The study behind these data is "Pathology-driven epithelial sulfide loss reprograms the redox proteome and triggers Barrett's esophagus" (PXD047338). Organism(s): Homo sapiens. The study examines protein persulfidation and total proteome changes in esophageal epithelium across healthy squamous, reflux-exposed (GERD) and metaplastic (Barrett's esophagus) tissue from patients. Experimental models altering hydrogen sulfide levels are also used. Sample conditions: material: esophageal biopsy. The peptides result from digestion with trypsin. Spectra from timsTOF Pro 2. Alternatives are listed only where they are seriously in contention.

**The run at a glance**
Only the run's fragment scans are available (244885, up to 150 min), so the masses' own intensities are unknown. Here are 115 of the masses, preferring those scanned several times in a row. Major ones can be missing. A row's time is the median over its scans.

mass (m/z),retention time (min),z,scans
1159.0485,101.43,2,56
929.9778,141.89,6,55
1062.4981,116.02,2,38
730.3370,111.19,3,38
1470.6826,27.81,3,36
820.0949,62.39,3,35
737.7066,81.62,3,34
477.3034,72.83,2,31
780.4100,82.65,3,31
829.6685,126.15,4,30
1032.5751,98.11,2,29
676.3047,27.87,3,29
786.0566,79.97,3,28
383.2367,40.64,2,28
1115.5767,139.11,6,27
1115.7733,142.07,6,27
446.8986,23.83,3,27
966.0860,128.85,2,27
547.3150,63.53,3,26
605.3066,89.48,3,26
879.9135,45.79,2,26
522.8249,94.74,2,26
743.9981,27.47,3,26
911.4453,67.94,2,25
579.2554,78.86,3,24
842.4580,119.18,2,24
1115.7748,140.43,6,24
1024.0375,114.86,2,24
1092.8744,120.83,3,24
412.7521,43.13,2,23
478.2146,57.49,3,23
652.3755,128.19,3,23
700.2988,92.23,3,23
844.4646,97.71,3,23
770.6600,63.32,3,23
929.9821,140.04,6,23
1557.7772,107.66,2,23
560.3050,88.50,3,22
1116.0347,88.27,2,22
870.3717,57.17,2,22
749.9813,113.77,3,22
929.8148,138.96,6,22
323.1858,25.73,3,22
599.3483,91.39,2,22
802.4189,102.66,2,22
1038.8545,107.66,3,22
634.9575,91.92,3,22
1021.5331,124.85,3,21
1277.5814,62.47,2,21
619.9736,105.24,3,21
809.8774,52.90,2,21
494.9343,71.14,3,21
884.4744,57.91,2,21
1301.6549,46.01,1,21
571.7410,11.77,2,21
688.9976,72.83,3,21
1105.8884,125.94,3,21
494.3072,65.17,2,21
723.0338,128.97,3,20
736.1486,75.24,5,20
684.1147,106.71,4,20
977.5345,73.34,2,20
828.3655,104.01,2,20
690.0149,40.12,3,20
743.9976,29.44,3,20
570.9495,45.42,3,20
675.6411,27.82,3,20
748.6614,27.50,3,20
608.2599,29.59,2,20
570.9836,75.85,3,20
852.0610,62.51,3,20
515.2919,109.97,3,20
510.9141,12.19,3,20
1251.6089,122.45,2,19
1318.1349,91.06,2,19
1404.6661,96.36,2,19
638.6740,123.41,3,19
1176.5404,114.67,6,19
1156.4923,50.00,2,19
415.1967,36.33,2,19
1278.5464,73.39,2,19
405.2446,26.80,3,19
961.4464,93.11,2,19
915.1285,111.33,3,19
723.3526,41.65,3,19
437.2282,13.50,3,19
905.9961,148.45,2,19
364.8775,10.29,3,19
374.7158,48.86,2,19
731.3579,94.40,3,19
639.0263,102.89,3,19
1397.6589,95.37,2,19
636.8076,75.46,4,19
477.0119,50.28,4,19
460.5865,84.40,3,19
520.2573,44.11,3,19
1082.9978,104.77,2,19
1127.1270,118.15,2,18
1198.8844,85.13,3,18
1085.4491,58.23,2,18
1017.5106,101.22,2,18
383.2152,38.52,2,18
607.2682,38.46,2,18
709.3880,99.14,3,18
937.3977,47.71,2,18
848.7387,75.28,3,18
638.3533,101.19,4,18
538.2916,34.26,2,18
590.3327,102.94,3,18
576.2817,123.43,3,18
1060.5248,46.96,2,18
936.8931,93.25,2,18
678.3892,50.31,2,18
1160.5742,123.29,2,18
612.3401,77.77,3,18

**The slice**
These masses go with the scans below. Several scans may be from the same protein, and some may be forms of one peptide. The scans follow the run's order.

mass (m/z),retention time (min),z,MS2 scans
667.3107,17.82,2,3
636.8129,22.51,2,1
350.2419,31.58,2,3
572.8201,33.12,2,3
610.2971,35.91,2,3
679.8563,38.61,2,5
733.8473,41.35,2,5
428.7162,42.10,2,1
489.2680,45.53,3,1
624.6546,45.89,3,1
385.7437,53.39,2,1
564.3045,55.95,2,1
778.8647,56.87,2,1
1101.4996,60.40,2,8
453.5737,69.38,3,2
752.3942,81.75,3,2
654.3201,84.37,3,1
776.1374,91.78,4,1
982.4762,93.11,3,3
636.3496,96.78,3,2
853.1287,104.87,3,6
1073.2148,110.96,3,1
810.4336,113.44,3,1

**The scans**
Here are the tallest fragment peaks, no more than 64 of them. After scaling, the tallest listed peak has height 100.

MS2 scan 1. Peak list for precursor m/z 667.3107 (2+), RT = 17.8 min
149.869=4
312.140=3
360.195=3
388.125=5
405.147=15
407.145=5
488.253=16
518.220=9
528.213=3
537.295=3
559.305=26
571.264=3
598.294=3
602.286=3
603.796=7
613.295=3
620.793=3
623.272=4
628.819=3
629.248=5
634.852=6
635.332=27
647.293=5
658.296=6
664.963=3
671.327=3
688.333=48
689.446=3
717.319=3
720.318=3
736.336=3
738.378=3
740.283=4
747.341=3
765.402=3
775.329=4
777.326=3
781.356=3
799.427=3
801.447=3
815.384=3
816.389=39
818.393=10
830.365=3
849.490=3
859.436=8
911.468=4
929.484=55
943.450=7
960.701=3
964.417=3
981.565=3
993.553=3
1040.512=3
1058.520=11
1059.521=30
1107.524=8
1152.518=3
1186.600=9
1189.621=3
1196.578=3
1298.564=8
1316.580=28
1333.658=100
Possible identities:
#1 M[+15.9949]QELQEAQNAR, 99%
Fragment matches:
149.869=4 = unknown
312.140=3 = unknown
360.195=3 = y3+
388.125=5 = b3-NH3+
405.147=15 = b3+
407.145=5 = unknown
488.253=16 = y4+
518.220=9 = b4+
528.213=3 = unknown
537.295=3 = unknown
559.305=26 = y5+
571.264=3 = unknown
598.294=3 = unknown
602.286=3 = unknown
603.796=7 = unknown
613.295=3 = unknown
620.793=3 = unknown
623.272=4 = unknown
628.819=3 = unknown
629.248=5 = b5-NH3+
634.852=6 = unknown
635.332=27 = unknown
647.293=5 = unknown
658.296=6 = parent-H2O++
664.963=3 = unknown
671.327=3 = unknown
688.333=48 = y6+
689.446=3 = unknown
717.319=3 = unknown
720.318=3 = unknown
736.336=3 = unknown
738.378=3 = unknown
740.283=4 = unknown
747.341=3 = unknown
765.402=3 = unknown
775.329=4 = b6+
777.326=3 = unknown
781.356=3 = unknown
799.427=3 = unknown
801.447=3 = unknown
815.384=3 = unknown
816.389=39 = y7+
818.393=10 = unknown
830.365=3 = unknown
849.490=3 = unknown
859.436=8 = unknown
911.468=4 = y8-H2O+
929.484=55 = y8+
943.450=7 = unknown
960.701=3 = unknown
964.417=3 = unknown
981.565=3 = unknown
993.553=3 = unknown
1040.512=3 = y9-H2O+
1058.520=11 = y9+
1059.521=30 = unknown
1107.524=8 = unknown
1152.518=3 = unknown
1186.600=9 = y10+
1189.621=3 = unknown
1196.578=3 = unknown
1298.564=8 = unknown
1316.580=28 = unknown
1333.658=100 = unknown

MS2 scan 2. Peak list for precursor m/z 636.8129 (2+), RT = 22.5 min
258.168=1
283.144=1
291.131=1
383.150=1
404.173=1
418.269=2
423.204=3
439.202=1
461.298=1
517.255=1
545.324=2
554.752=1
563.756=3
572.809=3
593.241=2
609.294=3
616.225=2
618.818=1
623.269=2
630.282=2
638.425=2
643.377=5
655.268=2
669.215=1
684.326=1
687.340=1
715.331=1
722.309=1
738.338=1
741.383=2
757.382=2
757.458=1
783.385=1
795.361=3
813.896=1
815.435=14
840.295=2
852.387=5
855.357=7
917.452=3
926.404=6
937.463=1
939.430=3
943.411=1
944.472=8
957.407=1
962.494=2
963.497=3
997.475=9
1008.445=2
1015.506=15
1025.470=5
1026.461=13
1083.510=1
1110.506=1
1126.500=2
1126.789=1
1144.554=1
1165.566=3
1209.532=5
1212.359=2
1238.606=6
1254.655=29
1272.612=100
Possible identities:
#1 YFSERGDAVTK, 90%
Fragment matches:
258.168=1 = unknown
283.144=1 = a2+
291.131=1 = unknown
383.150=1 = unknown
404.173=1 = unknown
418.269=2 = y4+
423.204=3 = unknown
439.202=1 = unknown
461.298=1 = unknown
517.255=1 = unknown
545.324=2 = unknown
554.752=1 = b10-H2O++
563.756=3 = b10++
572.809=3 = unknown
593.241=2 = unknown
609.294=3 = unknown
616.225=2 = unknown
618.818=1 = unknown
623.269=2 = unknown
630.282=2 = unknown
638.425=2 = unknown
643.377=5 = unknown
655.268=2 = unknown
669.215=1 = unknown
684.326=1 = unknown
687.340=1 = unknown
715.331=1 = unknown
722.309=1 = unknown
738.338=1 = unknown
741.383=2 = unknown
757.382=2 = unknown
757.458=1 = unknown
783.385=1 = unknown
795.361=3 = unknown
813.896=1 = unknown
815.435=14 = unknown
840.295=2 = unknown
852.387=5 = unknown
855.357=7 = b7+
917.452=3 = unknown
926.404=6 = b8+
937.463=1 = unknown
939.430=3 = unknown
943.411=1 = unknown
944.472=8 = y9-H2O+
957.407=1 = unknown
962.494=2 = y9+
963.497=3 = y9+ isotope
997.475=9 = a9+
1008.445=2 = b9-NH3+
1015.506=15 = unknown
1025.470=5 = b9+
1026.461=13 = unknown
1083.510=1 = unknown
1110.506=1 = unknown
1126.500=2 = b10+
1126.789=1 = unknown
1144.554=1 = unknown
1165.566=3 = unknown
1209.532=5 = unknown
1212.359=2 = unknown
1238.606=6 = unknown
1254.655=29 = unknown
1272.612=100 = unknown

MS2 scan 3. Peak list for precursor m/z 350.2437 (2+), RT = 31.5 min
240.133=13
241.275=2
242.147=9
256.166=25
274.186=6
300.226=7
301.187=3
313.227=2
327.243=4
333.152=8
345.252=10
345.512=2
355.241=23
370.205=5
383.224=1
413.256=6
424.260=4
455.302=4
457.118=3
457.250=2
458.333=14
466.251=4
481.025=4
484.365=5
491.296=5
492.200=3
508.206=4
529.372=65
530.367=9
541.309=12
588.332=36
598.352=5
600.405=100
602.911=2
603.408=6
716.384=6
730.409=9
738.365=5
Possible identities:
#1 VAAIVVK, 90%
Fragment matches:
240.133=13 = unknown
241.275=2 = unknown
242.147=9 = b3+
256.166=25 = int AAI
274.186=6 = unknown
300.226=7 = unknown
301.187=3 = unknown
313.227=2 = unknown
327.243=4 = unknown
333.152=8 = unknown
345.252=10 = y3+
345.512=2 = unknown
355.241=23 = b4+
370.205=5 = unknown
383.224=1 = unknown
413.256=6 = unknown
424.260=4 = unknown
455.302=4 = unknown
457.118=3 = unknown
457.250=2 = unknown
458.333=14 = y4+
466.251=4 = unknown
481.025=4 = unknown
484.365=5 = unknown
491.296=5 = unknown
492.200=3 = unknown
508.206=4 = unknown
529.372=65 = y5+
530.367=9 = unknown
541.309=12 = unknown
588.332=36 = unknown
598.352=5 = unknown
600.405=100 = y6+
602.911=2 = unknown
603.408=6 = unknown
716.384=6 = unknown
730.409=9 = unknown
738.365=5 = unknown

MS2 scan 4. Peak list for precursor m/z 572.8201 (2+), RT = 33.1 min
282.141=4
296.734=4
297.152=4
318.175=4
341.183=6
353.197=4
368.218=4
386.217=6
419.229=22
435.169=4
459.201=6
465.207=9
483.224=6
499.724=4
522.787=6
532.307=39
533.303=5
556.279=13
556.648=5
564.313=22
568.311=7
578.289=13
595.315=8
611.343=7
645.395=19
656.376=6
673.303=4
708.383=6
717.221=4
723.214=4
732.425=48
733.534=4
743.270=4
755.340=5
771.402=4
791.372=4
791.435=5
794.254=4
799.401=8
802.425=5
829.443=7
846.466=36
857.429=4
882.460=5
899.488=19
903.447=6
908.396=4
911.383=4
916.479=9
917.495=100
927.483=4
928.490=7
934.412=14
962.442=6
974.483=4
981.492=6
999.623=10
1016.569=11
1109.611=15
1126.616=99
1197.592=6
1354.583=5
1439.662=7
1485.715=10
Possible identities:
#1 QVANSIITGNK, 99%
Fragment matches:
282.141=4 = b3-NH3+
296.734=4 = unknown
297.152=4 = unknown
318.175=4 = y3+
341.183=6 = unknown
353.197=4 = unknown
368.218=4 = unknown
386.217=6 = unknown
419.229=22 = y4+
435.169=4 = unknown
459.201=6 = unknown
465.207=9 = unknown
483.224=6 = b5-NH3+
499.724=4 = unknown
522.787=6 = unknown
532.307=39 = y5+
533.303=5 = unknown
556.279=13 = unknown
556.648=5 = unknown
564.313=22 = parent-NH3++
568.311=7 = unknown
578.289=13 = unknown
595.315=8 = b6-H2O+
611.343=7 = unknown
645.395=19 = y6+
656.376=6 = unknown
673.303=4 = unknown
708.383=6 = unknown
717.221=4 = unknown
723.214=4 = unknown
732.425=48 = y7+
733.534=4 = unknown
743.270=4 = unknown
755.340=5 = unknown
771.402=4 = unknown
791.372=4 = unknown
791.435=5 = unknown
794.254=4 = unknown
799.401=8 = unknown
802.425=5 = unknown
829.443=7 = y8-NH3+
846.466=36 = y8+
857.429=4 = unknown
882.460=5 = unknown
899.488=19 = y9-H2O+
903.447=6 = unknown
908.396=4 = unknown
911.383=4 = unknown
916.479=9 = unknown
917.495=100 = y9+
927.483=4 = unknown
928.490=7 = unknown
934.412=14 = unknown
962.442=6 = unknown
974.483=4 = unknown
981.492=6 = b10-NH3+
999.623=10 = unknown
1016.569=11 = y10+
1109.611=15 = unknown
1126.616=99 = unknown
1197.592=6 = unknown
1354.583=5 = unknown
1439.662=7 = unknown
1485.715=10 = unknown

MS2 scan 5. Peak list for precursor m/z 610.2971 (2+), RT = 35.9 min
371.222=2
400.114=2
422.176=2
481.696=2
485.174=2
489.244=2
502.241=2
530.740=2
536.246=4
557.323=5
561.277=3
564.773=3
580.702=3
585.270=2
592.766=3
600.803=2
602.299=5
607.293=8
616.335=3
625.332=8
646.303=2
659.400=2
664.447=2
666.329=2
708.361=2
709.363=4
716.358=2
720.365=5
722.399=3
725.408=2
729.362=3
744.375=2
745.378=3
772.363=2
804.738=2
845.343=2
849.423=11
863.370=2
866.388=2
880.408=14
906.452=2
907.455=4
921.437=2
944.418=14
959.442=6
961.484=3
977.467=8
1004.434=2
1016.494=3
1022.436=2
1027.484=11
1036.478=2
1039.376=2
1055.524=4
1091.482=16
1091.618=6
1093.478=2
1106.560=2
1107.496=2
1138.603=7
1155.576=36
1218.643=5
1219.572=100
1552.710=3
Possible identities:
#1 KFGDM[+15.9949]SYSIR, 90%
Fragment matches:
371.222=2 = unknown
400.114=2 = unknown
422.176=2 = unknown
481.696=2 = unknown
485.174=2 = unknown
489.244=2 = unknown
502.241=2 = unknown
530.740=2 = unknown
536.246=4 = unknown
557.323=5 = unknown
561.277=3 = unknown
564.773=3 = unknown
580.702=3 = unknown
585.270=2 = unknown
592.766=3 = unknown
600.803=2 = unknown
602.299=5 = unknown
607.293=8 = unknown
616.335=3 = unknown
625.332=8 = y5+
646.303=2 = unknown
659.400=2 = unknown
664.447=2 = unknown
666.329=2 = unknown
708.361=2 = unknown
709.363=4 = unknown
716.358=2 = unknown
720.365=5 = unknown
722.399=3 = unknown
725.408=2 = unknown
729.362=3 = unknown
744.375=2 = unknown
745.378=3 = unknown
772.363=2 = y6+
804.738=2 = unknown
845.343=2 = b7+
849.423=11 = unknown
863.370=2 = unknown
866.388=2 = unknown
880.408=14 = unknown
906.452=2 = unknown
907.455=4 = unknown
921.437=2 = unknown
944.418=14 = y8+
959.442=6 = unknown
961.484=3 = unknown
977.467=8 = unknown
1004.434=2 = unknown
1016.494=3 = unknown
1022.436=2 = unknown
1027.484=11 = y9-CH4SO+
1036.478=2 = unknown
1039.376=2 = unknown
1055.524=4 = unknown
1091.482=16 = y9+
1091.618=6 = unknown
1093.478=2 = unknown
1106.560=2 = unknown
1107.496=2 = unknown
1138.603=7 = unknown
1155.576=36 = unknown
1218.643=5 = unknown
1219.572=100 = parent+
1552.710=3 = unknown

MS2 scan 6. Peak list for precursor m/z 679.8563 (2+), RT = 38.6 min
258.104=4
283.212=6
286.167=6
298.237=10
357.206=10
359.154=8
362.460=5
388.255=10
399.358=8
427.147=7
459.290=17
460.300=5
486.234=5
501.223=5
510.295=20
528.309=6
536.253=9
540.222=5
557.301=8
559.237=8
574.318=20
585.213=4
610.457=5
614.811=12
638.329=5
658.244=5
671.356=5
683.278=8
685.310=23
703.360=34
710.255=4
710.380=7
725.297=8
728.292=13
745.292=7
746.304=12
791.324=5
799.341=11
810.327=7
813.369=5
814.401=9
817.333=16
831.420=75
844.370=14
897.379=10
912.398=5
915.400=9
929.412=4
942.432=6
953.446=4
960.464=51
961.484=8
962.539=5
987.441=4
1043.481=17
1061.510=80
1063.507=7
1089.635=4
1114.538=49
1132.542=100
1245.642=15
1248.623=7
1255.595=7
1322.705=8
Possible identities:
#1 LLATEQEDAAVAK, 99%
Fragment matches:
258.104=4 = unknown
283.212=6 = unknown
286.167=6 = unknown
298.237=10 = unknown
357.206=10 = unknown
359.154=8 = int TEQ
362.460=5 = unknown
388.255=10 = y4+
399.358=8 = unknown
427.147=7 = unknown
459.290=17 = y5+
460.300=5 = unknown
486.234=5 = unknown
501.223=5 = unknown
510.295=20 = b5-H2O+
528.309=6 = b5+
536.253=9 = unknown
540.222=5 = unknown
557.301=8 = unknown
559.237=8 = unknown
574.318=20 = y6+
585.213=4 = unknown
610.457=5 = unknown
614.811=12 = y12-NH3++
638.329=5 = unknown
658.244=5 = unknown
671.356=5 = parent-NH3++
683.278=8 = unknown
685.310=23 = unknown
703.360=34 = y7+
710.255=4 = unknown
710.380=7 = unknown
725.297=8 = unknown
728.292=13 = unknown
745.292=7 = unknown
746.304=12 = unknown
791.324=5 = unknown
799.341=11 = unknown
810.327=7 = unknown
813.369=5 = unknown
814.401=9 = y8-NH3+
817.333=16 = unknown
831.420=75 = y8+
844.370=14 = unknown
897.379=10 = unknown
912.398=5 = unknown
915.400=9 = unknown
929.412=4 = unknown
942.432=6 = unknown
953.446=4 = b9-H2O+
960.464=51 = y9+
961.484=8 = unknown
962.539=5 = unknown
987.441=4 = unknown
1043.481=17 = unknown
1061.510=80 = y10+
1063.507=7 = unknown
1089.635=4 = unknown
1114.538=49 = y11-H2O+
1132.542=100 = y11+
1245.642=15 = y12+
1248.623=7 = unknown
1255.595=7 = unknown
1322.705=8 = unknown

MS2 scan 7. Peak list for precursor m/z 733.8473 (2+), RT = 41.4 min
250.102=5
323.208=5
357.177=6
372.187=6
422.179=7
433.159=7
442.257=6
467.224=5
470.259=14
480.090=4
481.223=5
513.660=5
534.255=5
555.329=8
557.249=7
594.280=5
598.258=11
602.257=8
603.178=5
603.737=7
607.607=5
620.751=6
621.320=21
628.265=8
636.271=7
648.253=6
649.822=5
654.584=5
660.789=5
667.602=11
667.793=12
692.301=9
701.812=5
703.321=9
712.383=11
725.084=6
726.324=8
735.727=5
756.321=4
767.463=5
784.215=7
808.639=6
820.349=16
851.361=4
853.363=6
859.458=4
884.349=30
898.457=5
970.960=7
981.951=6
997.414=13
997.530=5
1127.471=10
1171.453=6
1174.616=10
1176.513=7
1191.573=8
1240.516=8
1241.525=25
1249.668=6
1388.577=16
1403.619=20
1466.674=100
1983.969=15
Possible identities:
#1 LINEIEEM[+15.9949]GGM[+15.9949]AK, 90%
Fragment matches:
250.102=5 = unknown
323.208=5 = b3-H2O+
357.177=6 = unknown
372.187=6 = unknown
422.179=7 = unknown
433.159=7 = unknown
442.257=6 = unknown
467.224=5 = unknown
470.259=14 = b4+
480.090=4 = unknown
481.223=5 = unknown
513.660=5 = unknown
534.255=5 = unknown
555.329=8 = unknown
557.249=7 = unknown
594.280=5 = unknown
598.258=11 = unknown
602.257=8 = unknown
603.178=5 = unknown
603.737=7 = unknown
607.607=5 = unknown
620.751=6 = y11++
621.320=21 = unknown
628.265=8 = unknown
636.271=7 = unknown
648.253=6 = unknown
649.822=5 = unknown
654.584=5 = unknown
660.789=5 = unknown
667.602=11 = unknown
667.793=12 = unknown
692.301=9 = unknown
701.812=5 = unknown
703.321=9 = unknown
712.383=11 = b6+
725.084=6 = unknown
726.324=8 = unknown
735.727=5 = unknown
756.321=4 = unknown
767.463=5 = unknown
784.215=7 = unknown
808.639=6 = unknown
820.349=16 = y8-CH4SO+
851.361=4 = unknown
853.363=6 = unknown
859.458=4 = unknown
884.349=30 = y8+
898.457=5 = unknown
970.960=7 = unknown
981.951=6 = unknown
997.414=13 = y9+
997.530=5 = unknown
1127.471=10 = unknown
1171.453=6 = unknown
1174.616=10 = unknown
1176.513=7 = y11-CH4SO+
1191.573=8 = unknown
1240.516=8 = y11+
1241.525=25 = unknown
1249.668=6 = unknown
1388.577=16 = unknown
1403.619=20 = unknown
1466.674=100 = parent+
1983.969=15 = unknown

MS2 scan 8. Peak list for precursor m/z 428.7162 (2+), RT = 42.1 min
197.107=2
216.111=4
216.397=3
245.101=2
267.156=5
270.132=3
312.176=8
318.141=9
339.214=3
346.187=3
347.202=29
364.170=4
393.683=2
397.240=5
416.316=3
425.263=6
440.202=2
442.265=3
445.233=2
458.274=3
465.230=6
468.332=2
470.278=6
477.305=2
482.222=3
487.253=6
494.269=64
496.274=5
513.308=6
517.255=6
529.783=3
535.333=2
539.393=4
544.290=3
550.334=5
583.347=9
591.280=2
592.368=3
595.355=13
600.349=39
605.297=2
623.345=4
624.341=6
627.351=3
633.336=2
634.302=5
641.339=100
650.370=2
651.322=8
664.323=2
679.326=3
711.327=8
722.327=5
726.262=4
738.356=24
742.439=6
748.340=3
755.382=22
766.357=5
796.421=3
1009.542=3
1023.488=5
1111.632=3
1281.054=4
Possible identities:
#1 TNFFATR, 99%
Fragment matches:
197.107=2 = unknown
216.111=4 = unknown
216.397=3 = unknown
245.101=2 = unknown
267.156=5 = unknown
270.132=3 = unknown
312.176=8 = unknown
318.141=9 = unknown
339.214=3 = unknown
346.187=3 = unknown
347.202=29 = y3+
364.170=4 = unknown
393.683=2 = unknown
397.240=5 = unknown
416.316=3 = unknown
425.263=6 = unknown
440.202=2 = unknown
442.265=3 = unknown
445.233=2 = unknown
458.274=3 = unknown
465.230=6 = unknown
468.332=2 = unknown
470.278=6 = unknown
477.305=2 = unknown
482.222=3 = unknown
487.253=6 = unknown
494.269=64 = y4+
496.274=5 = unknown
513.308=6 = unknown
517.255=6 = unknown
529.783=3 = unknown
535.333=2 = unknown
539.393=4 = unknown
544.290=3 = unknown
550.334=5 = unknown
583.347=9 = unknown
591.280=2 = unknown
592.368=3 = unknown
595.355=13 = unknown
600.349=39 = unknown
605.297=2 = unknown
623.345=4 = unknown
624.341=6 = unknown
627.351=3 = unknown
633.336=2 = unknown
634.302=5 = unknown
641.339=100 = y5+
650.370=2 = unknown
651.322=8 = unknown
664.323=2 = unknown
679.326=3 = unknown
711.327=8 = unknown
722.327=5 = unknown
726.262=4 = unknown
738.356=24 = y6-NH3+
742.439=6 = unknown
748.340=3 = unknown
755.382=22 = y6+
766.357=5 = unknown
796.421=3 = unknown
1009.542=3 = unknown
1023.488=5 = unknown
1111.632=3 = unknown
1281.054=4 = unknown

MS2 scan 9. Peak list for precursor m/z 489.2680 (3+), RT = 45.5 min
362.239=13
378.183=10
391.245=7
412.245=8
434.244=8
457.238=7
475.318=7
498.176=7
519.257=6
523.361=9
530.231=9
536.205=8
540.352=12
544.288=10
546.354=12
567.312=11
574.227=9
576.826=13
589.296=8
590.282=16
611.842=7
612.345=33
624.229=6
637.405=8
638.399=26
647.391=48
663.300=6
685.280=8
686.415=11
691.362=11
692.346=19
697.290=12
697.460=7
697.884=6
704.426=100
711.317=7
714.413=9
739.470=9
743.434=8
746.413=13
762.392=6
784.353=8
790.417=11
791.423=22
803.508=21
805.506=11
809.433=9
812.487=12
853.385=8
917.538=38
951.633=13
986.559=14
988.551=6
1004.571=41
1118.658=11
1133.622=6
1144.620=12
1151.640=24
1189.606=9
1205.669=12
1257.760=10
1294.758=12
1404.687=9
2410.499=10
Possible identities:
#1 ATAAFSNVGTAISKK, 99%
Fragment matches:
362.239=13 = y3+
378.183=10 = unknown
391.245=7 = unknown
412.245=8 = unknown
434.244=8 = unknown
457.238=7 = unknown
475.318=7 = y4+
498.176=7 = unknown
519.257=6 = unknown
523.361=9 = unknown
530.231=9 = unknown
536.205=8 = unknown
540.352=12 = unknown
544.288=10 = unknown
546.354=12 = y5+
567.312=11 = y11-H2O++
574.227=9 = unknown
576.826=13 = unknown
589.296=8 = unknown
590.282=16 = unknown
611.842=7 = y12++
612.345=33 = unknown
624.229=6 = unknown
637.405=8 = unknown
638.399=26 = unknown
647.391=48 = unknown
663.300=6 = b7+
685.280=8 = unknown
686.415=11 = y7-H2O+
691.362=11 = unknown
692.346=19 = unknown
697.290=12 = unknown
697.460=7 = unknown
697.884=6 = y14++
704.426=100 = y7+
711.317=7 = unknown
714.413=9 = unknown
739.470=9 = unknown
743.434=8 = unknown
746.413=13 = unknown
762.392=6 = unknown
784.353=8 = unknown
790.417=11 = unknown
791.423=22 = unknown
803.508=21 = y8+
805.506=11 = unknown
809.433=9 = unknown
812.487=12 = unknown
853.385=8 = unknown
917.538=38 = y9+
951.633=13 = unknown
986.559=14 = y10-H2O+
988.551=6 = unknown
1004.571=41 = y10+
1118.658=11 = unknown
1133.622=6 = y11-H2O+
1144.620=12 = unknown
1151.640=24 = y11+
1189.606=9 = unknown
1205.669=12 = unknown
1257.760=10 = unknown
1294.758=12 = unknown
1404.687=9 = unknown
2410.499=10 = unknown

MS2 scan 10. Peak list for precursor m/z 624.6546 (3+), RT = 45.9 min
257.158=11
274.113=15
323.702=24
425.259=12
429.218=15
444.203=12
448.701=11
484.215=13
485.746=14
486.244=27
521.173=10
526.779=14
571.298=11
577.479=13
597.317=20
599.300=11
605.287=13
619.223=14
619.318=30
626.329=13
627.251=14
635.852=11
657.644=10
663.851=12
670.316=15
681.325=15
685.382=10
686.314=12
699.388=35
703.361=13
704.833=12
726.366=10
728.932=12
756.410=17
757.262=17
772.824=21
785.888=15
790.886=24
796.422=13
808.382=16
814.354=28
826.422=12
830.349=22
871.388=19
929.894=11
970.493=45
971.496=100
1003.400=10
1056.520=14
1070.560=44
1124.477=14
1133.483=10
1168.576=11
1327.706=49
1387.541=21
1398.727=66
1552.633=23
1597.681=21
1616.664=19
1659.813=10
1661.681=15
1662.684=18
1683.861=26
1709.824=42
Possible identities:
#1 STGDIAGTVVPETN[+0.9840]KEPR, 35%
#2 STGDIAGTVVPETNKEPR as its M+1 isotope, 5%
#3 something else, 60%
A deamidated peptide is hard to tell from a heavier isotope of the unmodified one.
Fragment matches for the leading candidate:
257.158=11 = unknown
274.113=15 = unknown
323.702=24 = unknown
425.259=12 = unknown
429.218=15 = unknown
444.203=12 = unknown
448.701=11 = unknown
484.215=13 = unknown
485.746=14 = unknown
486.244=27 = y8++
521.173=10 = unknown
526.779=14 = y9-H2O++
571.298=11 = unknown
577.479=13 = unknown
597.317=20 = unknown
599.300=11 = unknown
605.287=13 = unknown
619.223=14 = unknown
619.318=30 = unknown
626.329=13 = y5-H2O+
627.251=14 = unknown
635.852=11 = unknown
657.644=10 = unknown
663.851=12 = unknown
670.316=15 = unknown
681.325=15 = unknown
685.382=10 = unknown
686.314=12 = unknown
699.388=35 = unknown
703.361=13 = unknown
704.833=12 = unknown
726.366=10 = unknown
728.932=12 = unknown
756.410=17 = y14++
757.262=17 = unknown
772.824=21 = unknown
785.888=15 = unknown
790.886=24 = unknown
796.422=13 = unknown
808.382=16 = unknown
814.354=28 = unknown
826.422=12 = unknown
830.349=22 = unknown
871.388=19 = unknown
929.894=11 = unknown
970.493=45 = unknown
971.496=100 = y8+
1003.400=10 = unknown
1056.520=14 = unknown
1070.560=44 = y9+
1124.477=14 = unknown
1133.483=10 = unknown
1168.576=11 = unknown
1327.706=49 = y12+
1387.541=21 = unknown
1398.727=66 = y13+
1552.633=23 = unknown
1597.681=21 = unknown
1616.664=19 = unknown
1659.813=10 = unknown
1661.681=15 = unknown
1662.684=18 = unknown
1683.861=26 = y16+
1709.824=42 = unknown

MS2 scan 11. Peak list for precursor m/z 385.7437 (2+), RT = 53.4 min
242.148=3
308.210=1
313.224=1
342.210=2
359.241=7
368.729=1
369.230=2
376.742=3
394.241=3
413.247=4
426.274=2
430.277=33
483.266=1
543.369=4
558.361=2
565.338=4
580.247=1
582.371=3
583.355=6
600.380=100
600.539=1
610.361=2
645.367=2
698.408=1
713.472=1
Possible identities:
#1 GIGLAIAR, 99%
Fragment matches:
242.148=3 = unknown
308.210=1 = unknown
313.224=1 = unknown
342.210=2 = y3-NH3+
359.241=7 = y3+
368.729=1 = unknown
369.230=2 = unknown
376.742=3 = parent-H2O++
394.241=3 = b5-H2O+
413.247=4 = y4-NH3+
426.274=2 = unknown
430.277=33 = y4+
483.266=1 = unknown
543.369=4 = y5+
558.361=2 = unknown
565.338=4 = unknown
580.247=1 = unknown
582.371=3 = unknown
583.355=6 = y6-NH3+
600.380=100 = y6+
600.539=1 = unknown
610.361=2 = unknown
645.367=2 = unknown
698.408=1 = unknown
713.472=1 = y7+

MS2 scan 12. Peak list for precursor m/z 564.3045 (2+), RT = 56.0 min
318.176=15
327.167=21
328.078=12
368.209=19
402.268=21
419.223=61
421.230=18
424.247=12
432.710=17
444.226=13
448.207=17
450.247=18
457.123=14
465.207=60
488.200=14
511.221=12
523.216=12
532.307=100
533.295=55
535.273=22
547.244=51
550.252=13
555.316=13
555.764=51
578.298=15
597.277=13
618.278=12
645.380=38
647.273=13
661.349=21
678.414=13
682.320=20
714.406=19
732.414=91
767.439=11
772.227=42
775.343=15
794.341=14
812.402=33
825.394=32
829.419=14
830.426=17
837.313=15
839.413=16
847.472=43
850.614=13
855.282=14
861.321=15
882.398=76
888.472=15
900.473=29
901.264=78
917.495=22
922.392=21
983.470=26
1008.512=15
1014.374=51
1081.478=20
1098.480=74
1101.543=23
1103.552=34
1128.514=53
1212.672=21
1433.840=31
Against scan 4, this peptide measures about 17.03 Da lighter. Shared peaks include that scan's y3+, y4+, y5+ and y9+.
Possible identities:
#1 [-17.0265]-QVANSIITGNK, 99%
Fragment matches:
318.176=15 = y3+
327.167=21 = unknown
328.078=12 = unknown
368.209=19 = unknown
402.268=21 = unknown
419.223=61 = y4+
421.230=18 = unknown
424.247=12 = unknown
432.710=17 = unknown
444.226=13 = unknown
448.207=17 = unknown
450.247=18 = y9-H2O++
457.123=14 = unknown
465.207=60 = b5-H2O+
488.200=14 = unknown
511.221=12 = unknown
523.216=12 = unknown
532.307=100 = y5+
533.295=55 = unknown
535.273=22 = unknown
547.244=51 = unknown
550.252=13 = unknown
555.316=13 = unknown
555.764=51 = unknown
578.298=15 = unknown
597.277=13 = unknown
618.278=12 = unknown
645.380=38 = unknown
647.273=13 = unknown
661.349=21 = unknown
678.414=13 = unknown
682.320=20 = unknown
714.406=19 = y7-H2O+
732.414=91 = unknown
767.439=11 = unknown
772.227=42 = unknown
775.343=15 = unknown
794.341=14 = unknown
812.402=33 = unknown
825.394=32 = unknown
829.419=14 = unknown
830.426=17 = unknown
837.313=15 = unknown
839.413=16 = unknown
847.472=43 = unknown
850.614=13 = unknown
855.282=14 = unknown
861.321=15 = unknown
882.398=76 = unknown
888.472=15 = unknown
900.473=29 = y9-NH3+
901.264=78 = unknown
917.495=22 = y9+
922.392=21 = unknown
983.470=26 = unknown
1008.512=15 = unknown
1014.374=51 = unknown
1081.478=20 = unknown
1098.480=74 = unknown
1101.543=23 = unknown
1103.552=34 = unknown
1128.514=53 = unknown
1212.672=21 = unknown
1433.840=31 = unknown

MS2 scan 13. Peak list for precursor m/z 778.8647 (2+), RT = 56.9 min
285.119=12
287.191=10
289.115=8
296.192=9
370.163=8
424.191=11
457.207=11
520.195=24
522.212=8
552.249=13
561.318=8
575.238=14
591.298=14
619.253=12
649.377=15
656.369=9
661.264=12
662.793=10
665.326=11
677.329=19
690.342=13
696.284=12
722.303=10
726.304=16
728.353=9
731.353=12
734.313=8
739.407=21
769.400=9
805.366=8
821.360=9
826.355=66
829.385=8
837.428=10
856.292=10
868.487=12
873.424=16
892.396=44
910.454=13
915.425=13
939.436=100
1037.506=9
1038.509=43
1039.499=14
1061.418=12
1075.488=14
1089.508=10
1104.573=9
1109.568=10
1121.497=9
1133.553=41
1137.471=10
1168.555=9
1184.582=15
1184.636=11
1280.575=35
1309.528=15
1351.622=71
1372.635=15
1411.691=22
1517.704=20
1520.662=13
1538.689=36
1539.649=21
Possible identities:
#1 YLM[+15.9949]AGISDEDSLAR, 90%
Fragment matches:
285.119=12 = unknown
287.191=10 = unknown
289.115=8 = unknown
296.192=9 = unknown
370.163=8 = unknown
424.191=11 = b3+
457.207=11 = unknown
520.195=24 = unknown
522.212=8 = unknown
552.249=13 = b5+
561.318=8 = unknown
575.238=14 = unknown
591.298=14 = unknown
619.253=12 = unknown
649.377=15 = unknown
656.369=9 = unknown
661.264=12 = unknown
662.793=10 = unknown
665.326=11 = b6+
677.329=19 = unknown
690.342=13 = y6+
696.284=12 = unknown
722.303=10 = unknown
726.304=16 = unknown
728.353=9 = unknown
731.353=12 = unknown
734.313=8 = unknown
739.407=21 = unknown
769.400=9 = unknown
805.366=8 = y7+
821.360=9 = unknown
826.355=66 = unknown
829.385=8 = unknown
837.428=10 = unknown
856.292=10 = unknown
868.487=12 = unknown
873.424=16 = unknown
892.396=44 = y8+
910.454=13 = unknown
915.425=13 = unknown
939.436=100 = unknown
1037.506=9 = unknown
1038.509=43 = unknown
1039.499=14 = unknown
1061.418=12 = unknown
1075.488=14 = unknown
1089.508=10 = unknown
1104.573=9 = unknown
1109.568=10 = unknown
1121.497=9 = unknown
1133.553=41 = y11+
1137.471=10 = unknown
1168.555=9 = unknown
1184.582=15 = unknown
1184.636=11 = unknown
1280.575=35 = y12+
1309.528=15 = unknown
1351.622=71 = unknown
1372.635=15 = unknown
1411.691=22 = unknown
1517.704=20 = unknown
1520.662=13 = unknown
1538.689=36 = unknown
1539.649=21 = unknown

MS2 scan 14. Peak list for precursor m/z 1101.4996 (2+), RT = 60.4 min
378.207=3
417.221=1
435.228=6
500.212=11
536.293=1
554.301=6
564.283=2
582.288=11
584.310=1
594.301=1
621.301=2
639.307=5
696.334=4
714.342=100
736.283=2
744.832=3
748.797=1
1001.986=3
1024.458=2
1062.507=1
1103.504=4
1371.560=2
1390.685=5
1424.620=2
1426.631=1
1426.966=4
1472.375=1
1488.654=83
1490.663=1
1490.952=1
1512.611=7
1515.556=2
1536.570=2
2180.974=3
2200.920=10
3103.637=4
Possible identities: unknown

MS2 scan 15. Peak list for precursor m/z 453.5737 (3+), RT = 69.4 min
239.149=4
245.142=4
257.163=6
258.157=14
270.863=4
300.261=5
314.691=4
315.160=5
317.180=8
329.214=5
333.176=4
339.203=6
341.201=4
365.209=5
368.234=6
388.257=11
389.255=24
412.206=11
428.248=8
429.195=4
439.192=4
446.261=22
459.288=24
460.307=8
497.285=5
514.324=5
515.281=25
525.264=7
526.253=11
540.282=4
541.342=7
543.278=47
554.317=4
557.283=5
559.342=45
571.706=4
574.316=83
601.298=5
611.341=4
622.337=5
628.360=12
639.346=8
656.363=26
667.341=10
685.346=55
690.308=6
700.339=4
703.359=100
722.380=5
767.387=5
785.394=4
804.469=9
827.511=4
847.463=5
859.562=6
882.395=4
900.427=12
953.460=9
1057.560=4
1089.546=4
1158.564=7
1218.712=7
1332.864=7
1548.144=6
The same neutral mass as scan 6, at another charge, but 31 min later. Recurring here: that scan's y4+, y5+, y6+ and y7+.
Possible identities:
#1 LLATEQEDAAVAK, 90%
Fragment matches:
239.149=4 = unknown
245.142=4 = unknown
257.163=6 = unknown
258.157=14 = unknown
270.863=4 = unknown
300.261=5 = unknown
314.691=4 = unknown
315.160=5 = unknown
317.180=8 = unknown
329.214=5 = unknown
333.176=4 = unknown
339.203=6 = unknown
341.201=4 = unknown
365.209=5 = unknown
368.234=6 = unknown
388.257=11 = y4+
389.255=24 = unknown
412.206=11 = unknown
428.248=8 = unknown
429.195=4 = unknown
439.192=4 = unknown
446.261=22 = unknown
459.288=24 = y5+
460.307=8 = unknown
497.285=5 = unknown
514.324=5 = unknown
515.281=25 = unknown
525.264=7 = unknown
526.253=11 = unknown
540.282=4 = unknown
541.342=7 = unknown
543.278=47 = unknown
554.317=4 = unknown
557.283=5 = y6-NH3+
559.342=45 = unknown
571.706=4 = unknown
574.316=83 = y6+
601.298=5 = unknown
611.341=4 = unknown
622.337=5 = unknown
628.360=12 = a6+
639.346=8 = b6-NH3+
656.363=26 = b6+
667.341=10 = unknown
685.346=55 = y7-H2O+
690.308=6 = unknown
700.339=4 = unknown
703.359=100 = y7+
722.380=5 = unknown
767.387=5 = b7-H2O+
785.394=4 = b7+
804.469=9 = unknown
827.511=4 = unknown
847.463=5 = unknown
859.562=6 = unknown
882.395=4 = unknown
900.427=12 = b8+
953.460=9 = b9-H2O+
1057.560=4 = unknown
1089.546=4 = unknown
1158.564=7 = unknown
1218.712=7 = unknown
1332.864=7 = unknown
1548.144=6 = unknown

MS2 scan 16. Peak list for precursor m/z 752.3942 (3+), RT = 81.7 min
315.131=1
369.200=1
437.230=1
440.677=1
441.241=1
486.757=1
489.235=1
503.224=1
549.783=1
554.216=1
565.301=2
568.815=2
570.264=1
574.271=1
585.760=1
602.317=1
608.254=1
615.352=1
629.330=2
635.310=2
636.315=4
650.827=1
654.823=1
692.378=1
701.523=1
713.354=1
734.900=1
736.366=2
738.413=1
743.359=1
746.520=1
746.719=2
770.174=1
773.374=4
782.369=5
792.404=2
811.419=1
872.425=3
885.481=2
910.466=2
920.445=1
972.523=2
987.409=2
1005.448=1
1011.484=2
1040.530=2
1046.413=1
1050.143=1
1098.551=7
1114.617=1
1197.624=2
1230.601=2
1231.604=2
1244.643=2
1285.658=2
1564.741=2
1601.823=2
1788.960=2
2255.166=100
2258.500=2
Possible identities:
#1 SREDLTAVVSVSTKFPAYER, 90%
Fragment matches:
315.131=1 = unknown
369.200=1 = unknown
437.230=1 = unknown
440.677=1 = unknown
441.241=1 = unknown
486.757=1 = unknown
489.235=1 = unknown
503.224=1 = unknown
549.783=1 = y9++
554.216=1 = unknown
565.301=2 = unknown
568.815=2 = unknown
570.264=1 = unknown
574.271=1 = unknown
585.760=1 = unknown
602.317=1 = unknown
608.254=1 = unknown
615.352=1 = unknown
629.330=2 = unknown
635.310=2 = y5+
636.315=4 = unknown
650.827=1 = unknown
654.823=1 = unknown
692.378=1 = y12++
701.523=1 = unknown
713.354=1 = unknown
734.900=1 = unknown
736.366=2 = unknown
738.413=1 = unknown
743.359=1 = unknown
746.520=1 = unknown
746.719=2 = parent-NH3+++
770.174=1 = unknown
773.374=4 = b7+
782.369=5 = y6+
792.404=2 = unknown
811.419=1 = unknown
872.425=3 = unknown
885.481=2 = unknown
910.466=2 = y7+
920.445=1 = unknown
972.523=2 = unknown
987.409=2 = unknown
1005.448=1 = unknown
1011.484=2 = unknown
1040.530=2 = b10-H2O+
1046.413=1 = unknown
1050.143=1 = unknown
1098.551=7 = y9+
1114.617=1 = unknown
1197.624=2 = y10+
1230.601=2 = unknown
1231.604=2 = unknown
1244.643=2 = b12+
1285.658=2 = unknown
1564.741=2 = unknown
1601.823=2 = unknown
1788.960=2 = b17+
2255.166=100 = parent+
2258.500=2 = unknown

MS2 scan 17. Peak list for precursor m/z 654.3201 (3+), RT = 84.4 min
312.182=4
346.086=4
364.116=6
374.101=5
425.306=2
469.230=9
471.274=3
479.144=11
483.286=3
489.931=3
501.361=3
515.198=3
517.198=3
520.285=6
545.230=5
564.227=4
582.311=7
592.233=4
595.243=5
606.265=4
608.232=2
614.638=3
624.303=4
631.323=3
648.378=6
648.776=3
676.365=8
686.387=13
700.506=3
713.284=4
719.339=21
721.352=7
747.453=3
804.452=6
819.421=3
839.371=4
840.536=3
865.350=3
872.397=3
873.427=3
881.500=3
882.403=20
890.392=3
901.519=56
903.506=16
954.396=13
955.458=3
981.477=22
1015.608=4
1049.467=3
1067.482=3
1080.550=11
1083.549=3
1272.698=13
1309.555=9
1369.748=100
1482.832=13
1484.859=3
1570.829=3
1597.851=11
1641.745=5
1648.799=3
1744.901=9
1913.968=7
Possible identities:
#1 DTM[+15.9949]DLPEELPGVKPFTR, 99%
Fragment matches:
312.182=4 = unknown
346.086=4 = unknown
364.116=6 = b3+
374.101=5 = unknown
425.306=2 = unknown
469.230=9 = int LPEE
471.274=3 = unknown
479.144=11 = b4+
483.286=3 = unknown
489.931=3 = unknown
501.361=3 = unknown
515.198=3 = unknown
517.198=3 = unknown
520.285=6 = y4+
545.230=5 = unknown
564.227=4 = unknown
582.311=7 = unknown
592.233=4 = b5+
595.243=5 = unknown
606.265=4 = unknown
608.232=2 = unknown
614.638=3 = unknown
624.303=4 = unknown
631.323=3 = unknown
648.378=6 = y5+
648.776=3 = unknown
676.365=8 = y12-H2O++
686.387=13 = unknown
700.506=3 = unknown
713.284=4 = unknown
719.339=21 = unknown
721.352=7 = b13++
747.453=3 = y6+
804.452=6 = unknown
819.421=3 = unknown
839.371=4 = unknown
840.536=3 = unknown
865.350=3 = unknown
872.397=3 = unknown
873.427=3 = unknown
881.500=3 = unknown
882.403=20 = unknown
890.392=3 = unknown
901.519=56 = y8+
903.506=16 = unknown
954.396=13 = unknown
955.458=3 = unknown
981.477=22 = unknown
1015.608=4 = unknown
1049.467=3 = unknown
1067.482=3 = unknown
1080.550=11 = unknown
1083.549=3 = unknown
1272.698=13 = y11+
1309.555=9 = unknown
1369.748=100 = y12+
1482.832=13 = y13+
1484.859=3 = unknown
1570.829=3 = unknown
1597.851=11 = y14+
1641.745=5 = unknown
1648.799=3 = unknown
1744.901=9 = y15+
1913.968=7 = unknown

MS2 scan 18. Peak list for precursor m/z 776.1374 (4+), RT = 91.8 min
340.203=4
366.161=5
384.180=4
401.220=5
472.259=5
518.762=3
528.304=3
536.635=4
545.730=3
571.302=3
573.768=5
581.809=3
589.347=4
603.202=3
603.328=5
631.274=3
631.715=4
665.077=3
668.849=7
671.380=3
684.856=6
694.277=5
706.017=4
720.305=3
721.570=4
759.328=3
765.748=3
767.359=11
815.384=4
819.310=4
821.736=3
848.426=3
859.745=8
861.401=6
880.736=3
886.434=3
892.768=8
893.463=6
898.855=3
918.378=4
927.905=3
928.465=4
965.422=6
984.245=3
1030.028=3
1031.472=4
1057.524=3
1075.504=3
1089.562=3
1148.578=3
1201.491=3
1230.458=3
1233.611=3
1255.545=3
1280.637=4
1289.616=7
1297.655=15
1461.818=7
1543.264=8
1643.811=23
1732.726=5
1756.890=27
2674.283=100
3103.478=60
Possible identities:
#1 VGGTNPNGGSFEEVLSSTAHASAQSLAGGSRR, 60%
#2 something else, 40%
Fragment matches:
340.203=4 = unknown
366.161=5 = unknown
384.180=4 = unknown
401.220=5 = y3-NH3+
472.259=5 = unknown
518.762=3 = unknown
528.304=3 = unknown
536.635=4 = unknown
545.730=3 = unknown
571.302=3 = unknown
573.768=5 = unknown
581.809=3 = unknown
589.347=4 = unknown
603.202=3 = unknown
603.328=5 = y6+
631.274=3 = unknown
631.715=4 = unknown
665.077=3 = unknown
668.849=7 = unknown
671.380=3 = unknown
684.856=6 = y14++
694.277=5 = unknown
706.017=4 = unknown
720.305=3 = unknown
721.570=4 = unknown
759.328=3 = unknown
765.748=3 = unknown
767.359=11 = unknown
815.384=4 = unknown
819.310=4 = unknown
821.736=3 = unknown
848.426=3 = unknown
859.745=8 = unknown
861.401=6 = unknown
880.736=3 = unknown
886.434=3 = unknown
892.768=8 = unknown
893.463=6 = unknown
898.855=3 = unknown
918.378=4 = unknown
927.905=3 = unknown
928.465=4 = unknown
965.422=6 = unknown
984.245=3 = unknown
1030.028=3 = unknown
1031.472=4 = unknown
1057.524=3 = y21++
1075.504=3 = unknown
1089.562=3 = y11+
1148.578=3 = unknown
1201.491=3 = unknown
1230.458=3 = unknown
1233.611=3 = unknown
1255.545=3 = unknown
1280.637=4 = y13-NH3+
1289.616=7 = unknown
1297.655=15 = y13+
1461.818=7 = unknown
1543.264=8 = unknown
1643.811=23 = y17+
1732.726=5 = unknown
1756.890=27 = y18+
2674.283=100 = unknown
3103.478=60 = unknown

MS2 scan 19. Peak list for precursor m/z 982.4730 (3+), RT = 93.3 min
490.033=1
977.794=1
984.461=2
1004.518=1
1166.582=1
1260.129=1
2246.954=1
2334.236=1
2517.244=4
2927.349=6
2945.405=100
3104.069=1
Possible identities:
#1 VGGTNPNGGSFEEVLSSTAHASAQSLAGGSR, 60%
#2 something else, 40%
Fragment matches:
490.033=1 = unknown
977.794=1 = unknown
984.461=2 = unknown
1004.518=1 = y11+
1166.582=1 = unknown
1260.129=1 = unknown
2246.954=1 = unknown
2334.236=1 = unknown
2517.244=4 = y26+
2927.349=6 = unknown
2945.405=100 = parent+
3104.069=1 = unknown

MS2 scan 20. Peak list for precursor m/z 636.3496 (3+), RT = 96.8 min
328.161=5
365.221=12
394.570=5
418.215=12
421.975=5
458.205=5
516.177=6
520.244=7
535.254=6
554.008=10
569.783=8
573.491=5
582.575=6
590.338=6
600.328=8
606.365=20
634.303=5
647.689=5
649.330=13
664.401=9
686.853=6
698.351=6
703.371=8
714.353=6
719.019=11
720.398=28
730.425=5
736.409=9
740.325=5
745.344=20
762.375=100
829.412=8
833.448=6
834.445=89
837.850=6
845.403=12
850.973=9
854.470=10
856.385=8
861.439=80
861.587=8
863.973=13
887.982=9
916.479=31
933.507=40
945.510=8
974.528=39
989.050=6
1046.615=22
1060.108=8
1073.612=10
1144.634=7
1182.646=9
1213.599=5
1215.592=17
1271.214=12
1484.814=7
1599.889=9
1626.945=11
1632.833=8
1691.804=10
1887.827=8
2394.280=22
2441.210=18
Possible identities:
#1 KEYGGLNVLVNNAAVAFK, 99%
Fragment matches:
328.161=5 = int VNN
365.221=12 = y3+
394.570=5 = unknown
418.215=12 = unknown
421.975=5 = unknown
458.205=5 = unknown
516.177=6 = unknown
520.244=7 = unknown
535.254=6 = b5+
554.008=10 = unknown
569.783=8 = unknown
573.491=5 = unknown
582.575=6 = unknown
590.338=6 = unknown
600.328=8 = unknown
606.365=20 = y6+
634.303=5 = unknown
647.689=5 = unknown
649.330=13 = unknown
664.401=9 = unknown
686.853=6 = b13++
698.351=6 = unknown
703.371=8 = y7-NH3+
714.353=6 = unknown
719.019=11 = unknown
720.398=28 = y7+
730.425=5 = unknown
736.409=9 = unknown
740.325=5 = unknown
745.344=20 = b7-NH3+
762.375=100 = b7+
829.412=8 = unknown
833.448=6 = a8+
834.445=89 = y8+
837.850=6 = unknown
845.403=12 = unknown
850.973=9 = unknown
854.470=10 = unknown
856.385=8 = unknown
861.439=80 = b8+
861.587=8 = unknown
863.973=13 = unknown
887.982=9 = unknown
916.479=31 = y9-NH3+
933.507=40 = y9+
945.510=8 = unknown
974.528=39 = b9+
989.050=6 = unknown
1046.615=22 = y10+
1060.108=8 = unknown
1073.612=10 = b10+
1144.634=7 = unknown
1182.646=9 = unknown
1213.599=5 = unknown
1215.592=17 = unknown
1271.214=12 = unknown
1484.814=7 = unknown
1599.889=9 = unknown
1626.945=11 = unknown
1632.833=8 = unknown
1691.804=10 = unknown
1887.827=8 = unknown
2394.280=22 = unknown
2441.210=18 = unknown

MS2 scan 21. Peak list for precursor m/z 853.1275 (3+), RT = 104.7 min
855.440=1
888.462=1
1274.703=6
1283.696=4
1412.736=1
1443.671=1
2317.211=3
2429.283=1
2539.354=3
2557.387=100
Possible identities:
#1 KISELDAFLKEPALNEANLSNLK, 60%
#2 something else, 40%
Fragment matches:
855.440=1 = unknown
888.462=1 = unknown
1274.703=6 = b11+
1283.696=4 = y12+
1412.736=1 = y13+
1443.671=1 = unknown
2317.211=3 = unknown
2429.283=1 = y22+
2539.354=3 = unknown
2557.387=100 = parent+

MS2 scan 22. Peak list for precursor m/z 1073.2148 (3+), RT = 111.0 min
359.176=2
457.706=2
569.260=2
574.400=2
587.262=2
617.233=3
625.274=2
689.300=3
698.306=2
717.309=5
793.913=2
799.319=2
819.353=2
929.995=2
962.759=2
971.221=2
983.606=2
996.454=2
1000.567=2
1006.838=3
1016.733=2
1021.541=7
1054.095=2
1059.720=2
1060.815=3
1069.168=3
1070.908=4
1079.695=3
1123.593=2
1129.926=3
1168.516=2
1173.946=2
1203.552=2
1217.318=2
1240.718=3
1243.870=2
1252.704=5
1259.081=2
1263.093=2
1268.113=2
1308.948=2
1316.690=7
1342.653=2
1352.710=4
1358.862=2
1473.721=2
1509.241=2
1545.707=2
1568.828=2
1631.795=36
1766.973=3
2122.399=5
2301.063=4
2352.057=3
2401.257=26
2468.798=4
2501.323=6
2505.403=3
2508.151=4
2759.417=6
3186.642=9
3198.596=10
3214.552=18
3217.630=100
Possible identities:
#1 TVEEGAETPVYLALLPPDATEPQGQLVHDK, 60%
#2 something else, 40%
Fragment matches:
359.176=2 = unknown
457.706=2 = unknown
569.260=2 = b6-H2O+
574.400=2 = unknown
587.262=2 = b6+
617.233=3 = unknown
625.274=2 = unknown
689.300=3 = unknown
698.306=2 = b7-H2O+
717.309=5 = unknown
793.913=2 = unknown
799.319=2 = unknown
819.353=2 = unknown
929.995=2 = unknown
962.759=2 = unknown
971.221=2 = unknown
983.606=2 = unknown
996.454=2 = unknown
1000.567=2 = unknown
1006.838=3 = unknown
1016.733=2 = unknown
1021.541=7 = y9+
1054.095=2 = unknown
1059.720=2 = unknown
1060.815=3 = unknown
1069.168=3 = unknown
1070.908=4 = unknown
1079.695=3 = unknown
1123.593=2 = unknown
1129.926=3 = unknown
1168.516=2 = unknown
1173.946=2 = unknown
1203.552=2 = unknown
1217.318=2 = unknown
1240.718=3 = unknown
1243.870=2 = unknown
1252.704=5 = unknown
1259.081=2 = unknown
1263.093=2 = unknown
1268.113=2 = unknown
1308.948=2 = unknown
1316.690=7 = unknown
1342.653=2 = b13-H2O+
1352.710=4 = unknown
1358.862=2 = unknown
1473.721=2 = b14+
1509.241=2 = y28++
1545.707=2 = unknown
1568.828=2 = b15-H2O+
1631.795=36 = y15+
1766.973=3 = unknown
2122.399=5 = unknown
2301.063=4 = unknown
2352.057=3 = unknown
2401.257=26 = y22+
2468.798=4 = unknown
2501.323=6 = unknown
2505.403=3 = unknown
2508.151=4 = unknown
2759.417=6 = y26+
3186.642=9 = unknown
3198.596=10 = unknown
3214.552=18 = unknown
3217.630=100 = unknown

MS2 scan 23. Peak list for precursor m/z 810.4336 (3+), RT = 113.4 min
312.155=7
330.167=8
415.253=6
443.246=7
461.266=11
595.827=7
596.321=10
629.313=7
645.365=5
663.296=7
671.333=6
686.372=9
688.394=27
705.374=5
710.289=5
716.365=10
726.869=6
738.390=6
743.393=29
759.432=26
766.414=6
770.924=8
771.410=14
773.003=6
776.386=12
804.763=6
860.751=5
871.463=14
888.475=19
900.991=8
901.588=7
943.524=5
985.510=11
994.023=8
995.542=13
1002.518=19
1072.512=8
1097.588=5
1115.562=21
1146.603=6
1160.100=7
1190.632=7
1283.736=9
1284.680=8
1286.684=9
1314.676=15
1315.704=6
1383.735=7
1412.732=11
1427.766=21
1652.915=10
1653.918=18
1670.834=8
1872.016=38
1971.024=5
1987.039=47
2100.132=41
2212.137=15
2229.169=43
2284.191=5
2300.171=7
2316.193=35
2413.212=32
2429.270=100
Possible identities:
#1 ISELDAFLKEPALNEANLSNLK, 99%
Fragment matches:
312.155=7 = b3-H2O+
330.167=8 = b3+
415.253=6 = a4+
443.246=7 = b4+
461.266=11 = y4+
595.827=7 = unknown
596.321=10 = unknown
629.313=7 = b6+
645.365=5 = unknown
663.296=7 = unknown
671.333=6 = unknown
686.372=9 = unknown
688.394=27 = y6+
705.374=5 = b13-H2O++
710.289=5 = unknown
716.365=10 = unknown
726.869=6 = unknown
738.390=6 = unknown
743.393=29 = unknown
759.432=26 = y7+
766.414=6 = unknown
770.924=8 = y14++
771.410=14 = b14++
773.003=6 = unknown
776.386=12 = b7+
804.763=6 = parent-NH3+++
860.751=5 = unknown
871.463=14 = b16++
888.475=19 = y8+
900.991=8 = y16++
901.588=7 = unknown
943.524=5 = unknown
985.510=11 = unknown
994.023=8 = y18++
995.542=13 = unknown
1002.518=19 = y9+
1072.512=8 = unknown
1097.588=5 = y10-H2O+
1115.562=21 = unknown
1146.603=6 = b10+
1160.100=7 = unknown
1190.632=7 = unknown
1283.736=9 = unknown
1284.680=8 = unknown
1286.684=9 = unknown
1314.676=15 = b12+
1315.704=6 = unknown
1383.735=7 = unknown
1412.732=11 = y13+
1427.766=21 = b13+
1652.915=10 = unknown
1653.918=18 = y15+
1670.834=8 = b15+
1872.016=38 = y17+
1971.024=5 = unknown
1987.039=47 = y18+
2100.132=41 = y19+
2212.137=15 = y20-NH3+
2229.169=43 = y20+
2284.191=5 = unknown
2300.171=7 = unknown
2316.193=35 = y21+
2413.212=32 = unknown
2429.270=100 = parent+

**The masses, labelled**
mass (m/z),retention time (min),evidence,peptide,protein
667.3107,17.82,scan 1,M[+15.9949]QELQEAQNAR,TJP2
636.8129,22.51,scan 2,YFSERGDAVTK,PSME1
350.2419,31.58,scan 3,VAAIVVK,TJP2
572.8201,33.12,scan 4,QVANSIITGNK,TMPRSS11B
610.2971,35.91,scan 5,KFGDM[+15.9949]SYSIR,TPD52L1
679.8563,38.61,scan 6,LLATEQEDAAVAK,RRBP1
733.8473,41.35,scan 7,LINEIEEM[+15.9949]GGM[+15.9949]AK,MMUT
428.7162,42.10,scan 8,TNFFATR,CBR3
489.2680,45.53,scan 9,ATAAFSNVGTAISKK,TPD52L1
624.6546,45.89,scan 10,STGDIAGTVVPETN[+0.9840]KEPR (only a guess),"TJP2, if the peptide is right"
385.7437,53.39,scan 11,GIGLAIAR,CBR3
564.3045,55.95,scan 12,[-17.0265]-QVANSIITGNK,TMPRSS11B
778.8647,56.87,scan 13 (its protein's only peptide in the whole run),YLM[+15.9949]AGISDEDSLAR,PLCH2 (rests on one peptide)
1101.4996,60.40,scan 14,unknown,-
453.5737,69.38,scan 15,LLATEQEDAAVAK,RRBP1
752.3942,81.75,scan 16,SREDLTAVVSVSTKFPAYER,TJP2
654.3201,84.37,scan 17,DTM[+15.9949]DLPEELPGVKPFTR,MMUT
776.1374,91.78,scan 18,VGGTNPNGGSFEEVLSSTAHASAQSLAGGSRR (uncertain),"TPD52L1, if the peptide is right"
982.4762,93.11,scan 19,VGGTNPNGGSFEEVLSSTAHASAQSLAGGSR (uncertain),"TPD52L1, if the peptide is right"
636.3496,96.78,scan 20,KEYGGLNVLVNNAAVAFK,CBR3
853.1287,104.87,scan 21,KISELDAFLKEPALNEANLSNLK (uncertain),"PSME1, if the peptide is right"
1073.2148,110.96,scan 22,TVEEGAETPVYLALLPPDATEPQGQLVHDK (uncertain),"CBR3, if the peptide is right"
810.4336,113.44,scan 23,ISELDAFLKEPALNEANLSNLK,PSME1

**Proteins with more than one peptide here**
- Scans 1, 3 and 16: 3 peptides of Tight junction protein 2 (TJP2, Q9UDY2). These scans cover residues 111-117, 702-721 and 1097-1107 of its 1190 residues. Scan 10 may belong here too.
- Scans 2 and 23: 2 peptides of Proteasome activator complex subunit 1 (PSME1, Q06323). These scans cover residues 37-58 and 177-187 of its 249 residues. Scan 21 may belong here too.
- Scans 5 and 9: 2 peptides of Tumor protein D53 (TPD52L1, Q16890). These scans cover residues 110-133 of its 204 residues. Scans 18 and 19 may belong here too.
- Scans 7 and 17: 2 peptides of Methylmalonyl-CoA mutase, mitochondrial (MMUT, P22033). These scans cover residues 77-93 and 445-457 of its 750 residues.
- Scans 8, 11 and 20: 3 peptides of Carbonyl reductase [NADPH] 3 (CBR3, O75828). These scans cover residues 16-23, 79-96 and 113-119 of its 277 residues. Scan 22 may belong here too.